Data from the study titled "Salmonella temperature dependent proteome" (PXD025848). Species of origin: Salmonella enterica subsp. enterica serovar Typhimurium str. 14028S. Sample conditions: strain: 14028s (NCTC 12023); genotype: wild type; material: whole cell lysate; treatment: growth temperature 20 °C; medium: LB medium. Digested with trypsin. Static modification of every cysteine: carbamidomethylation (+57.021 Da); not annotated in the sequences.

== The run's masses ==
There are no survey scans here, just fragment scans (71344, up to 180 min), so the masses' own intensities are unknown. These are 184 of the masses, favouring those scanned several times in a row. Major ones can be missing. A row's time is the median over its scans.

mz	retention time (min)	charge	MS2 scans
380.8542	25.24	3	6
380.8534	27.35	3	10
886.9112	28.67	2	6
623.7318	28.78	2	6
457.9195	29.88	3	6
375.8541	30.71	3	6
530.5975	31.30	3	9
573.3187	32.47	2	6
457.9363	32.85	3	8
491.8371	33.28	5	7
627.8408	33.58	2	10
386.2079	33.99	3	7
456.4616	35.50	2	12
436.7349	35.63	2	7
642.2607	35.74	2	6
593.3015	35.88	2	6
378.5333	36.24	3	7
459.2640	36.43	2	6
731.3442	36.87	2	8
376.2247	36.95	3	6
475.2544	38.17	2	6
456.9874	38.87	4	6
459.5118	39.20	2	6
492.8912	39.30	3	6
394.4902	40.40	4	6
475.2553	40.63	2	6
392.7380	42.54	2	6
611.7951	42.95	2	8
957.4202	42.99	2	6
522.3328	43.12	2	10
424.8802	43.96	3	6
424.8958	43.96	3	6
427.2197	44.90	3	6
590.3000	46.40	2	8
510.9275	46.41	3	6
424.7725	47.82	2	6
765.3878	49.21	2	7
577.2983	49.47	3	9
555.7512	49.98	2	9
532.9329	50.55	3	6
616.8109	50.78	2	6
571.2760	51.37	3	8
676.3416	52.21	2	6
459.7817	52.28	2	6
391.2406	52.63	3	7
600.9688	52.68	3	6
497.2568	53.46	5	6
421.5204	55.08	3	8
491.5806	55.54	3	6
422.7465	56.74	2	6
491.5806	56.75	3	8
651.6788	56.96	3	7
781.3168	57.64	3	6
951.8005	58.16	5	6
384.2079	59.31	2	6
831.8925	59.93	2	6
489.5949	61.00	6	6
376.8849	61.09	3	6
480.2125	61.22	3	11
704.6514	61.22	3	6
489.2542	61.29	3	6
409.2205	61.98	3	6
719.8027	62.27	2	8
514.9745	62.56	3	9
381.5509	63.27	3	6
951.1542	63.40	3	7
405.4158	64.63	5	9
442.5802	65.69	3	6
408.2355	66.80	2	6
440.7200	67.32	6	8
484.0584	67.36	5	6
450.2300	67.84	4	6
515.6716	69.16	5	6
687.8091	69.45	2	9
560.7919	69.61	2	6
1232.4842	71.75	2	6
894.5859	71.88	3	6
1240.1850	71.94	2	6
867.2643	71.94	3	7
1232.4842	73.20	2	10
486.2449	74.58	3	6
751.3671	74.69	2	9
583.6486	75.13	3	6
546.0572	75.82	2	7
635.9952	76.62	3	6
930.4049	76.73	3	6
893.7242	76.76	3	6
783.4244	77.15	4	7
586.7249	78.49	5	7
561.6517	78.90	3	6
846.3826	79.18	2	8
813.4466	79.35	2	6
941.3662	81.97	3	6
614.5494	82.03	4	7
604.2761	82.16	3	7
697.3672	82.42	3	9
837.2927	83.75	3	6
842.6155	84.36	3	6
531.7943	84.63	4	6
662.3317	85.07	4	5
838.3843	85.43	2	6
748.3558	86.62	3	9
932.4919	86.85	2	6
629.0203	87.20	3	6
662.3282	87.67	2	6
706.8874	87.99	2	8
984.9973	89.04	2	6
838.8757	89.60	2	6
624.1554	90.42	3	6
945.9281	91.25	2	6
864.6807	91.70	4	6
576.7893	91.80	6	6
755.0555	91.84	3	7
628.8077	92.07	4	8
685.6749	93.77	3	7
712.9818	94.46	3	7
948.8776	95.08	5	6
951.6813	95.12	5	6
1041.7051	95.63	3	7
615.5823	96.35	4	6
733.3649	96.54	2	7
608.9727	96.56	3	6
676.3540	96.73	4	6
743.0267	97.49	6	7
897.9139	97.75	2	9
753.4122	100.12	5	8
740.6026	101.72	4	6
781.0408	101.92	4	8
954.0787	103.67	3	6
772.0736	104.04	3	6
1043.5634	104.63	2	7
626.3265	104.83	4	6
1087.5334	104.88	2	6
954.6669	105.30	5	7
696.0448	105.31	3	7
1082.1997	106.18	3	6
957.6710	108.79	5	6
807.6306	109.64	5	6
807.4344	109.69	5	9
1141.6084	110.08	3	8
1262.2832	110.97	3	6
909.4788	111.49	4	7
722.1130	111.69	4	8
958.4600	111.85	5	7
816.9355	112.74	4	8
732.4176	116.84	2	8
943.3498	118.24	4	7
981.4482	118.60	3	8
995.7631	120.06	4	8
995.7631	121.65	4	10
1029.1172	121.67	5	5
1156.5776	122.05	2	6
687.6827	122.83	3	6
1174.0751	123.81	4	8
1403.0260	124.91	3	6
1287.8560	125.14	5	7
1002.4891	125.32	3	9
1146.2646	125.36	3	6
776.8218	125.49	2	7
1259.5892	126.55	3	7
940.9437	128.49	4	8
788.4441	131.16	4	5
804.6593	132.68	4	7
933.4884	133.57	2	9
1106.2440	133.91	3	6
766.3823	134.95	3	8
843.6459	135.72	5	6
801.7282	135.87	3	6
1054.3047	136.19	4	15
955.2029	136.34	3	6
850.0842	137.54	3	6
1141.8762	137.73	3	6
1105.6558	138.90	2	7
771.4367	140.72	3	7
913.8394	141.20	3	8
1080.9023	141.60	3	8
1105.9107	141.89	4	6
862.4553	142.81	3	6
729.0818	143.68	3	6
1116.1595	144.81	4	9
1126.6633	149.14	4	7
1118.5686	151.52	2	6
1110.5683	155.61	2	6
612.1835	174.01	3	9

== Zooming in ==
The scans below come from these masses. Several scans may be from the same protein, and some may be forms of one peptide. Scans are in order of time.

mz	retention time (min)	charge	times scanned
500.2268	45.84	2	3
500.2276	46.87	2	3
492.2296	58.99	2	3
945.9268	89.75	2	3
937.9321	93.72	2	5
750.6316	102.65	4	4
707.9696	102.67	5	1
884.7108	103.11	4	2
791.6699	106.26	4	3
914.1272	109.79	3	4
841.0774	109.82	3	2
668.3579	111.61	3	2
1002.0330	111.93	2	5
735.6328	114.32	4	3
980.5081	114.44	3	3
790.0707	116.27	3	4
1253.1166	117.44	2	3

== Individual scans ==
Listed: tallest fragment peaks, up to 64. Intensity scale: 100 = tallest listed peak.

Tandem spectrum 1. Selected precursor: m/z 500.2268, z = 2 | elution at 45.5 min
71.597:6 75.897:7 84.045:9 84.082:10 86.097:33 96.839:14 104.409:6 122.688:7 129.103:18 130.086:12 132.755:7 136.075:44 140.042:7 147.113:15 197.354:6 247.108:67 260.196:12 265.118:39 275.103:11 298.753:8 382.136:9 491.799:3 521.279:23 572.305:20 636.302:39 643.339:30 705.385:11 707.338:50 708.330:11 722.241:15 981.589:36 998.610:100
Match: EYADNM[+15.9949]LK
Confidence: very high
Identified fragments:
84.045 imm(E-H2O)
84.082 imm(K-NH3)
86.097 imm(L/I)
129.103 y1-H2O
130.086 y1-NH3
136.075 imm(Y)
147.113 y1
260.196 y2
265.118 a2
275.103 b2-H2O
521.279 y4
572.305 y5-CH4SO
636.302 y5
643.339 y6-CH4SO
707.338 y6
722.241 b6-H2O

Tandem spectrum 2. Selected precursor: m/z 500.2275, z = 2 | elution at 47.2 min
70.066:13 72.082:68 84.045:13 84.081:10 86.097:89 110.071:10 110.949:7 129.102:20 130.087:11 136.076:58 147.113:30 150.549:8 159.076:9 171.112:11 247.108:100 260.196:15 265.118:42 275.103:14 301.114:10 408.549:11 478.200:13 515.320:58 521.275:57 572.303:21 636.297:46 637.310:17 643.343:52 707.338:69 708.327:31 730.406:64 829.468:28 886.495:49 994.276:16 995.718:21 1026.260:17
The same precursor as scan 1, but 2 min later. Recurring here: that scan's y1, y2, y4, y5 and y6.
Match: EYADNM[+15.9949]LK
Confidence: very high
Identified fragments:
84.045 imm(E-H2O)
84.081 imm(K-NH3)
86.097 imm(L/I)
129.102 y1-H2O
130.087 y1-NH3
136.076 imm(Y)
147.113 y1
260.196 y2
265.118 a2
275.103 b2-H2O
301.114 internal ADN
521.275 y4
572.303 y5-CH4SO
636.297 y5
643.343 y6-CH4SO
707.338 y6

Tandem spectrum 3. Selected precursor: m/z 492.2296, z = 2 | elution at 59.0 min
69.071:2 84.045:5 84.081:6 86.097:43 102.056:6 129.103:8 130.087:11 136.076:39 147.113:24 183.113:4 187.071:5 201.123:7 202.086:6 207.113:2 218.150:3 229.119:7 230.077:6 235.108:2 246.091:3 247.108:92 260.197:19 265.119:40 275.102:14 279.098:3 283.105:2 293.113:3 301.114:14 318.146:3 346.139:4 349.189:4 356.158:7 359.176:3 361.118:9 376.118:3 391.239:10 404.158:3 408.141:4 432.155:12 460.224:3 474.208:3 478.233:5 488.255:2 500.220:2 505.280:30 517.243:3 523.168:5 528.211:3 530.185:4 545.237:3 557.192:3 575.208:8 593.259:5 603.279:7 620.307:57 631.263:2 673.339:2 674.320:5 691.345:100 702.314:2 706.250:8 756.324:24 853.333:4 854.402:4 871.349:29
Compared with scan 1, the neutral mass is about 15.99 Da lighter. Shared peaks include scan 1's y1 and y2. Shifted by that mass: scan 1's y4 to 505.280, y5 to 620.307, y6 to 691.345.
Match: EYADNMLK
Confidence: very high
Identified fragments:
84.045 imm(E-H2O)
84.081 imm(K-NH3)
86.097 imm(L/I)
102.056 a1
129.103 y1-H2O
130.087 y1-NH3
136.076 imm(Y)
147.113 y1
187.071 internal AD
207.113 internal YA-CO
230.077 internal DN
235.108 internal YA
246.091 internal NM
260.197 y2
265.119 a2
275.102 b2-H2O
293.113 b2
301.114 internal ADN
346.139 b3-H2O
359.176 internal NML
361.118 internal DNM
391.239 y3
432.155 internal ADNM
488.255 y4-NH3
505.280 y4
575.208 b5-H2O
603.279 y5-NH3
620.307 y5
673.339 y6-H2O
674.320 y6-NH3
691.345 y6
706.250 b6-H2O
854.402 y7

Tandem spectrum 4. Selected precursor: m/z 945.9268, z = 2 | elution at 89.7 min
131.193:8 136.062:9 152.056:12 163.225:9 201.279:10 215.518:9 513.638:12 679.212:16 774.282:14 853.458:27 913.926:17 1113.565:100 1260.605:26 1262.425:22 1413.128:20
Match: NECQVM[+15.9949]PYPNPADIAR
Confidence: low
Identified fragments:
853.458 y8
913.926 parent-CH4SO 2+
1113.565 y10
1260.605 y11

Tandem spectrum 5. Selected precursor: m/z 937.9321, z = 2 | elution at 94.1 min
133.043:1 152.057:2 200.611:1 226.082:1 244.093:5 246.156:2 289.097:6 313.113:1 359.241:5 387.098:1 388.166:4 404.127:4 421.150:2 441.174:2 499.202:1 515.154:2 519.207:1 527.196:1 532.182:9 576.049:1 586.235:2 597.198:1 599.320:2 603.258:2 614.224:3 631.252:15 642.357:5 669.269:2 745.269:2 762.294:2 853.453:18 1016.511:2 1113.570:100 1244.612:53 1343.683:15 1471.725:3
Match: NECQVMPYPNPADIAR
Confidence: very high
Identified fragments:
133.043 imm(C(cam))
226.082 b2-H2O
244.093 b2
246.156 y2
289.097 internal CQ
359.241 y3
387.098 b3-NH3
388.166 internal CQV
404.127 b3
515.154 b4-NH3
519.207 internal CQVM
532.182 b4
603.258 a5
614.224 b5-NH3
631.252 b5
642.357 y6
745.269 b6-NH3
762.294 b6
853.453 y8
1016.511 y9
1113.570 y10
1244.612 y11
1343.683 y12
1471.725 y13

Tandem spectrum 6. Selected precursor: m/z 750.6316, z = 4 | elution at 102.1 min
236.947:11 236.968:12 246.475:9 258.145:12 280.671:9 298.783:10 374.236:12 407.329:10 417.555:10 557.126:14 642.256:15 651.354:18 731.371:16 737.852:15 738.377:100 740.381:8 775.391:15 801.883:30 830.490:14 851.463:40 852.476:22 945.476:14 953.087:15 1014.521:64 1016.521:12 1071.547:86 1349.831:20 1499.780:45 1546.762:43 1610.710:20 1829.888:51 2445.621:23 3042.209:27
Match: MKEDKNINLMEQAGLNVGYLSYNVQK
Confidence: high
Identified fragments:
258.145 y2-NH3
374.236 y3
737.852 b12 2+
738.377 y6
801.883 b14 2+
851.463 y7
1014.521 y8
1071.547 y9
1829.888 b16

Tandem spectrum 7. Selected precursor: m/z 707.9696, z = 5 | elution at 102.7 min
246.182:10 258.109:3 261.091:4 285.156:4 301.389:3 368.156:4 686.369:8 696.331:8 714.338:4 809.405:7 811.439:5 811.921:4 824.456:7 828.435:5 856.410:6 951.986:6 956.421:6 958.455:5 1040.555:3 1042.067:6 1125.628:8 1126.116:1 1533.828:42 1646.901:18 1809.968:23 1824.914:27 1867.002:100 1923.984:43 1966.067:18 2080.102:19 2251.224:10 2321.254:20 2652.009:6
Match: EDKNINLMEQAGLNVGYLSYNVQKKPLDDVK
Confidence: high
Identified fragments:
246.182 y2
258.109 internal EQ
261.091 internal ME
285.156 internal GLN
686.369 y6
696.331 b6-H2O
714.338 b6
809.405 b7-H2O
958.455 b8
1040.555 y18 2+
1125.628 y20 2+
1533.828 y13
1646.901 y14
1809.968 y15
1867.002 y16
1966.067 y17
2080.102 y18
2321.254 y21

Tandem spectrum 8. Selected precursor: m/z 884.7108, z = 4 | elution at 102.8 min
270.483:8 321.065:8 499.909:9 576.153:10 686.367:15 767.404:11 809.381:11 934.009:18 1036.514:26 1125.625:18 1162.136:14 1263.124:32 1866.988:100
Same neutral mass as scan 7, at another charge and at about the same time. Recurring here: that scan's y6, y16 and y20 2+.
Match: EDKNINLMEQAGLNVGYLSYNVQKKPLDDVK
Confidence: low
Identified fragments:
686.367 y6
767.404 y13 2+
934.009 y16 2+
1036.514 b19-H2O 2+
1125.625 y20 2+
1866.988 y16

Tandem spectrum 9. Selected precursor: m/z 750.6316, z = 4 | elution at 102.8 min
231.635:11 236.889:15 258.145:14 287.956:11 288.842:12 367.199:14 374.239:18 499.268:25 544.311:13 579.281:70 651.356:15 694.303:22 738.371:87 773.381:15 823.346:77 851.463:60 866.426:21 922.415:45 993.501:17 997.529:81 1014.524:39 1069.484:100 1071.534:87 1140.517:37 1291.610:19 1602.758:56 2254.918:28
Same precursor as scan 6. Shared peaks include scan 6's y3, y6, y7, y8 and y9.
Match: MKEDKNINLMEQAGLNVGYLSYNVQK
Confidence: high
Identified fragments:
258.145 y2-NH3
374.239 y3
651.356 y5
738.371 y6
773.381 b13 2+
851.463 y7
993.501 b18 2+
1014.524 y8
1071.534 y9
1602.758 b14
Apparently also in the isolation window: EAGPVKGGSTIIAFVEDPDGYK, 3+, precursor 750.72. Ions: y3 367.199, y6 694.303, y7 823.346, y8 922.415, b11 997.529, y9 1069.484, y10 1140.517

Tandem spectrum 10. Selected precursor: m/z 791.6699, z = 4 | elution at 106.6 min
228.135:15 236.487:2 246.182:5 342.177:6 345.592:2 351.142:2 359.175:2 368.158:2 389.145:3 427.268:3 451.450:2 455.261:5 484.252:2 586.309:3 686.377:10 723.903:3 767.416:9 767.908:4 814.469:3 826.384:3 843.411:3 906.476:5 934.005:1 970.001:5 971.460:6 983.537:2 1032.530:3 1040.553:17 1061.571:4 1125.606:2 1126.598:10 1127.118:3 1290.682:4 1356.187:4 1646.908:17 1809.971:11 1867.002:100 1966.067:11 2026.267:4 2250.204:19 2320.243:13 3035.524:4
Against scan 7, this peptide measures about 372.16 Da lighter. Shared peaks include scan 7's y2, y6, y14, y15, y16, y17, y18 2+ and y20 2+. Moved by the same mass: that scan's b6 to 342.177 (b3 here), b8 to 586.309 (b5 here).
Match: NINLMEQAGLNVGYLSYNVQKKPLDDVK
Confidence: very high
Identified fragments:
228.135 b2
246.182 y2
342.177 b3
359.175 internal NLM
427.268 a4
455.261 b4
586.309 b5
686.377 y6
723.903 y12 2+
767.416 y13 2+
814.469 y7
826.384 b7-NH3
843.411 b7
934.005 y16 2+
971.460 b9
983.537 y17 2+
1040.553 y18 2+
1125.606 y20 2+
1646.908 y14
1809.971 y15
1867.002 y16
1966.067 y17
2250.204 y20

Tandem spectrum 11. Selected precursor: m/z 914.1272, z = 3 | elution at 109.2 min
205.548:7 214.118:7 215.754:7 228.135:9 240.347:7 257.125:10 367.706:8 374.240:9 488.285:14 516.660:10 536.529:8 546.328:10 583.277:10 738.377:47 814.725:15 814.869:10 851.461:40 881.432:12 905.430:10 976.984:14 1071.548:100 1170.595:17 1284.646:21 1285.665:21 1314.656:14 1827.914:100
Compared with scan 6, this peptide measures about 259.14 Da lighter. The peaks in common include scan 6's y3, y6, y7 and y9.
Match: EDKNINLMEQAGLNVGYLSYNVQK
Confidence: high
Identified fragments:
214.118 internal NV
228.135 internal NI
257.125 internal QAG
374.240 y3
488.285 y4
583.277 b5-NH3
738.377 y6
851.461 y7
1071.548 y9
1284.646 y11

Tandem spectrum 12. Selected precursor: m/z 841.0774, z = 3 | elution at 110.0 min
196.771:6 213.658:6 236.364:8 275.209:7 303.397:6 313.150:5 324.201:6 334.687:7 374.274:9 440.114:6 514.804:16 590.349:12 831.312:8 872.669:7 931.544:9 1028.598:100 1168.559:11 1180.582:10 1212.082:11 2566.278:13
Match: VSGGSYEYFEGM[+15.9949]GLPDLISEVKK
Confidence: low
Identified fragments:
275.209 y2
374.274 y3
514.804 y9 2+
590.349 y5
931.544 y8
1028.598 y9

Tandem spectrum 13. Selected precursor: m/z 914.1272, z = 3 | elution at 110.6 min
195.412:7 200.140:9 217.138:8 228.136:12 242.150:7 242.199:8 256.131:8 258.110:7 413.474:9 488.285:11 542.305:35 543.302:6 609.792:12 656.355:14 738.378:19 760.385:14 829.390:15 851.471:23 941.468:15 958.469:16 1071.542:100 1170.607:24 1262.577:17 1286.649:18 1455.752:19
Same precursor as scan 11. Shared peaks include that scan's y4, y6, y7 and y9.
Match: EDKNINLMEQAGLNVGYLSYNVQK
Confidence: high
Identified fragments:
200.140 internal NI-CO
228.136 internal NI
242.150 internal AGL
258.110 internal EQ
488.285 y4
738.378 y6
851.471 y7
958.469 b8
1071.542 y9
1170.607 y10

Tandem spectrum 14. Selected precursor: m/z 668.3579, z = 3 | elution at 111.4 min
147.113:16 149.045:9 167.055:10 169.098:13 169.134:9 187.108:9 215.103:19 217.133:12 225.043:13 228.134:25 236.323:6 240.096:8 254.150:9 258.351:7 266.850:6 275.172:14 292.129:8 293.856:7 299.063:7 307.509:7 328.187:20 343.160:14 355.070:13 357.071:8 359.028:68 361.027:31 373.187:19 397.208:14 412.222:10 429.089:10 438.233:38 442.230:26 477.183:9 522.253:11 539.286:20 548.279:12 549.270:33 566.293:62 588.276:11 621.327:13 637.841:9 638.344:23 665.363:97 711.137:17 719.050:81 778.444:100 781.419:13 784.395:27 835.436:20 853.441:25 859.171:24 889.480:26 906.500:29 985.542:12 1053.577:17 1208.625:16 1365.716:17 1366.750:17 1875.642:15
Match: VDLNPVGTGPFQLVQYQK
Confidence: very high
Identified fragments:
147.113 y1
187.108 a2
215.103 b2
228.134 internal LN
254.150 internal PVG
275.172 y2
292.129 internal QY
328.187 b3
343.160 internal DLN
373.187 internal PFQ
412.222 internal PVGTG
438.233 y3
442.230 b4
522.253 b5-NH3
539.286 b5
549.270 y4-NH3
566.293 y4
621.327 b6-NH3
638.344 b6
665.363 y5
778.444 y6
781.419 y14 2+
835.436 b9-H2O
853.441 b9
889.480 y7-NH3
906.500 y7
1053.577 y8
1365.716 y12

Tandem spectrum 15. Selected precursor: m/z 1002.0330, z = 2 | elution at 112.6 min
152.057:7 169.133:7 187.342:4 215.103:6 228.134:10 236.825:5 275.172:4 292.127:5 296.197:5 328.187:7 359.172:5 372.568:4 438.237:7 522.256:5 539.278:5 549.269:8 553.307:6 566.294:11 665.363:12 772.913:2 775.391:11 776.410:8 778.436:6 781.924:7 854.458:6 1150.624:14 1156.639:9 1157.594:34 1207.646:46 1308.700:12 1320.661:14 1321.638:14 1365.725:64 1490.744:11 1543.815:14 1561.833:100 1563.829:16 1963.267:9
The same neutral mass as scan 14, at another charge. The peaks in common include scan 14's b3, b5, y2, y3, y4, y5, y6 and y12.
Match: VDLNPVGTGPFQLVQYQK
Confidence: very high
Identified fragments:
215.103 b2
228.134 internal LN
275.172 y2
328.187 b3
438.237 y3
522.256 b5-NH3
539.278 b5
549.269 y4-NH3
566.294 y4
665.363 y5
772.913 y14-NH3 2+
778.436 y6
1150.624 y9
1207.646 y10
1308.700 y11
1365.725 y12
1543.815 y14-H2O
1561.833 y14

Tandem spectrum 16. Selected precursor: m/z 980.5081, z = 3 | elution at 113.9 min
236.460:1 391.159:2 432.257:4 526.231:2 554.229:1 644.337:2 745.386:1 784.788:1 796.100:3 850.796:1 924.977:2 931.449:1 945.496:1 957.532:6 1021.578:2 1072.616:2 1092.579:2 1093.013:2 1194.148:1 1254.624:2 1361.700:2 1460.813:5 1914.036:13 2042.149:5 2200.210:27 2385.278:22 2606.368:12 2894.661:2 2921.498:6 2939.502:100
Match: AFDGYWGTKPQIDRLVFSITPDASVR
Confidence: high
Identified fragments:
391.159 b4
432.257 y4
526.231 a5
554.229 b5
644.337 y6
745.386 y7
945.496 y9
957.532 y17 2+
1021.578 y18 2+
1092.579 y10
1254.624 b22 2+
1460.813 y13
1914.036 y17
2042.149 y18
2200.210 y20
2606.368 y23
2939.502 parent

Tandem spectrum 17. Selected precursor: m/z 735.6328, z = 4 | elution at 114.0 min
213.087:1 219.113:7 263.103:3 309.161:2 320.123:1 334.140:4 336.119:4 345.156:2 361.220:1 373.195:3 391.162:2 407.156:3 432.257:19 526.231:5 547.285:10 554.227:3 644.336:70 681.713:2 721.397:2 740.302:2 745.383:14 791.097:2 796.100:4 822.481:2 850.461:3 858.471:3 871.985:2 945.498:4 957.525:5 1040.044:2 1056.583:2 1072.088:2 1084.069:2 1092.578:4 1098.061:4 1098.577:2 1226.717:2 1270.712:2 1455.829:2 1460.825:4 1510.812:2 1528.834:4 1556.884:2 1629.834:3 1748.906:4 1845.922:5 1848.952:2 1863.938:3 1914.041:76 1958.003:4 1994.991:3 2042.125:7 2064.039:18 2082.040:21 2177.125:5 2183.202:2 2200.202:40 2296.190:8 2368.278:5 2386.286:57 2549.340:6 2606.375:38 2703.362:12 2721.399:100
The same neutral mass as scan 16, in a different charge state and at about the same time. Recurring here: scan 16's y9, y10, y13, y17, y17 2+, y18, y20 and y23.
Match: AFDGYWGTKPQIDRLVFSITPDASVR
Confidence: very high
Identified fragments:
213.087 internal PD
219.113 b2
263.103 internal FD
320.123 internal FDG
334.140 b3
336.119 internal DGY
345.156 internal WGT
361.220 y3
373.195 y7 2+
391.162 b4
432.257 y4
526.231 a5
547.285 y5
554.227 b5
644.336 y6
740.302 b6
745.383 y7
796.100 y21 3+
850.461 y22 3+
858.471 y8
945.498 y9
957.525 y17 2+
1072.088 y19 2+
1092.578 y10
1098.061 b19 2+
1460.825 y13
1914.041 y17
1994.991 b17
2042.125 y18
2064.039 b18-H2O
2082.040 b18
2177.125 b19-H2O
2183.202 y20-NH3
2200.202 y20
2296.190 b20
2368.278 y21-H2O
2386.286 y21
2549.340 y22
2606.375 y23
2703.362 y24-H2O
2721.399 y24

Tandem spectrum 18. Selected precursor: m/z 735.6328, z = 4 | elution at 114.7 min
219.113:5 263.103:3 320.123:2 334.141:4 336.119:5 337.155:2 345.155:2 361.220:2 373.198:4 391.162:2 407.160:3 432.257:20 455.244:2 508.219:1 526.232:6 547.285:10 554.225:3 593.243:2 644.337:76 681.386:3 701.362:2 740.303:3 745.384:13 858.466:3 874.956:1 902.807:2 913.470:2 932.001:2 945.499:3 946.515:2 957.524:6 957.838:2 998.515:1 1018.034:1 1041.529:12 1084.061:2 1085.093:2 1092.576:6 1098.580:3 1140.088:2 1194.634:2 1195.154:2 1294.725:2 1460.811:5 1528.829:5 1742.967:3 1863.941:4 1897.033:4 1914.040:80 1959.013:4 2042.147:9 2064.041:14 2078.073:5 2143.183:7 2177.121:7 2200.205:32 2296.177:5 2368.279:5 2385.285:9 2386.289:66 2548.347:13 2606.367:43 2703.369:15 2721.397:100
The same precursor as scan 17. The peaks in common include scan 17's y13, y17, y17 2+, y18, y20, y21, y23 and y24.
Match: AFDGYWGTKPQIDRLVFSITPDASVR
Confidence: very high
Identified fragments:
219.113 b2
263.103 internal FD
320.123 internal FDG
334.141 b3
336.119 internal DGY
345.155 internal WGT
361.220 y3
373.198 y7 2+
391.162 b4
432.257 y4
508.219 internal YWGT
526.232 a5
547.285 y5
554.225 b5
644.337 y6
681.386 y18 3+
740.303 b6
745.384 y7
858.466 y8
945.499 y9
957.524 y17 2+
1041.529 b18 2+
1092.576 y10
1140.088 b20-NH3 2+
1460.811 y13
1897.033 y17-NH3
1914.040 y17
2042.147 y18
2064.041 b18-H2O
2143.183 y19
2177.121 b19-H2O
2200.205 y20
2296.177 b20
2368.279 y21-H2O
2386.289 y21
2606.367 y23
2703.369 y24-H2O
2721.397 y24

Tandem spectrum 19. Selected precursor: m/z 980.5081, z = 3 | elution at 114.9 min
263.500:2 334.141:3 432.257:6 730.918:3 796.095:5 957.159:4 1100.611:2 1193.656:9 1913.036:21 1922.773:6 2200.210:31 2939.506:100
Same neutral mass as scan 17, at another charge. The peaks in common include scan 17's b3, y4 and y20.
Match: AFDGYWGTKPQIDRLVFSITPDASVR
Confidence: low
Identified fragments:
334.141 b3
432.257 y4
730.918 y13 2+
1100.611 y20 2+
1193.656 y21 2+
2200.210 y20
2939.506 parent

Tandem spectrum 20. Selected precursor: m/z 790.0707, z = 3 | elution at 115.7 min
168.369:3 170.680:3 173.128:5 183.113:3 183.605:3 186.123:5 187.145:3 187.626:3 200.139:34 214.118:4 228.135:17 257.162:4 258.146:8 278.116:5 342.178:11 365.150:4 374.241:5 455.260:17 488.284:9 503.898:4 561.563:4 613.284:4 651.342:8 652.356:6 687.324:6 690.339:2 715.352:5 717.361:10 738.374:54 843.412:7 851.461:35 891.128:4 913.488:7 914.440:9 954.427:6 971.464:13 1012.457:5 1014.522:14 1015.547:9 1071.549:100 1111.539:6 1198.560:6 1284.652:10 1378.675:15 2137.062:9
Compared with scan 11, the neutral mass is about 372.17 Da lighter. Shared peaks include that scan's y3, y4, y6, y7, y9 and y11.
Match: NINLMEQAGLNVGYLSYNVQK
Confidence: very high
Identified fragments:
186.123 internal NV-CO
187.626 y3 2+
200.139 a2
214.118 internal NV
228.135 b2
257.162 y2-H2O
258.146 y2-NH3
278.116 internal YN
342.178 b3
374.241 y3
455.260 b4
488.284 y4
651.342 y5
715.352 b6
738.374 y6
843.412 b7
851.461 y7
914.440 b8
954.427 b9-NH3
971.464 b9
1014.522 y8
1071.549 y9
1284.652 y11

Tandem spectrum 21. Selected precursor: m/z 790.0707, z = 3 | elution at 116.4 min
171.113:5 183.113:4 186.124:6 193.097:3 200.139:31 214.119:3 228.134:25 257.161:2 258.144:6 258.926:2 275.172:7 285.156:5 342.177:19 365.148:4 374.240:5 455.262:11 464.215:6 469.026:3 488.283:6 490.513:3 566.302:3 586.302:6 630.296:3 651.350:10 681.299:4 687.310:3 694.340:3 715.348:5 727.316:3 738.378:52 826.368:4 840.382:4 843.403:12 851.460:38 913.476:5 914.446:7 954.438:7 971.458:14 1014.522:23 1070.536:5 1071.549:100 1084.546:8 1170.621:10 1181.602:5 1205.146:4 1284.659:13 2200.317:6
Same precursor as scan 20. The peaks in common include that scan's y3, y4, y5, y6, y7, y8, y9 and y11.
Match: NINLMEQAGLNVGYLSYNVQK
Confidence: very high
Identified fragments:
171.113 internal GL
186.124 internal NV-CO
200.139 a2
214.119 internal NV
228.134 b2
257.161 y2-H2O
258.144 y2-NH3
275.172 y2
285.156 internal GLN
342.177 b3
365.148 internal SYN
374.240 y3
455.262 b4
464.215 internal SYNV
488.283 y4
586.302 b5
651.350 y5
715.348 b6
738.378 y6
843.403 b7
851.460 y7
914.446 b8
954.438 b9-NH3
971.458 b9
1014.522 y8
1071.549 y9
1084.546 b10
1170.621 y10
1284.659 y11

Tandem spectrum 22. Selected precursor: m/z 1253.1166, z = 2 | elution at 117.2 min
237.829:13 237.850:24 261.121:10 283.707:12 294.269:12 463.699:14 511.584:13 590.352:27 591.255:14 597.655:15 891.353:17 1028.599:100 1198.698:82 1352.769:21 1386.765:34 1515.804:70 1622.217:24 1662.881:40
Match: VSGGSYEYFEGMGLPDLISEVKK
Confidence: high
Identified fragments:
590.352 y5
1028.599 y9
1198.698 y11
1386.765 y13
1515.804 y14
1662.881 y15

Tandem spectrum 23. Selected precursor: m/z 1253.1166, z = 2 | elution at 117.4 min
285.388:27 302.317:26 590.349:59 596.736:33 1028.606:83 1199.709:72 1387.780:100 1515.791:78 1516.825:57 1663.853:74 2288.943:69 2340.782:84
Same precursor as scan 22 and at about the same time. The peaks in common include that scan's y5, y9 and y14.
Match: VSGGSYEYFEGMGLPDLISEVKK
Confidence: low
Identified fragments:
590.349 y5
1028.606 y9
1515.791 y14

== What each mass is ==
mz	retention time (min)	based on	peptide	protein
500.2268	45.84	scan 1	EYADNM[+15.9949]LK	dppA
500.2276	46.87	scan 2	EYADNM[+15.9949]LK	dppA
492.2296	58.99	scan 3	EYADNMLK	dppA
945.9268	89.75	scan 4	NECQVM[+15.9949]PYPNPADIAR (uncertain)	dppA, if the peptide is right
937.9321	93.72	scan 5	NECQVMPYPNPADIAR	dppA
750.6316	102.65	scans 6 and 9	MKEDKNINLMEQAGLNVGYLSYNVQK	dppA
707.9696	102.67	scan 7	EDKNINLMEQAGLNVGYLSYNVQKKPLDDVK	dppA
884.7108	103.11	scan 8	EDKNINLMEQAGLNVGYLSYNVQKKPLDDVK (uncertain)	dppA, if the peptide is right
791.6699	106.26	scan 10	NINLMEQAGLNVGYLSYNVQKKPLDDVK	dppA
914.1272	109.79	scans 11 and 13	EDKNINLMEQAGLNVGYLSYNVQK	dppA
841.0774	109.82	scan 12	VSGGSYEYFEGM[+15.9949]GLPDLISEVKK (uncertain)	dppA, if the peptide is right
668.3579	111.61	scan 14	VDLNPVGTGPFQLVQYQK	dppA
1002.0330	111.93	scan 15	VDLNPVGTGPFQLVQYQK	dppA
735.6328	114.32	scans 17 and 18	AFDGYWGTKPQIDRLVFSITPDASVR	dppA
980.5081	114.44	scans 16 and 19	AFDGYWGTKPQIDRLVFSITPDASVR	dppA
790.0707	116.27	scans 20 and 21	NINLMEQAGLNVGYLSYNVQK	dppA
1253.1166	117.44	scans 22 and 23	VSGGSYEYFEGMGLPDLISEVKK	dppA

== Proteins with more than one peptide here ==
- Scans 1, 2, 3, 5, 6, 7, 9, 10, 11, 13, 14, 15, 16, 17, 18, 20, 21 and 22: 10 peptides of Dipeptide transport protein (dppA, A0A0F6B8B4). These scans cover residues 135-157, 189-196, 203-220, 228-253 and 260-308 of its 535 residues. Scans 4, 8, 12, 19 and 23 may belong here too.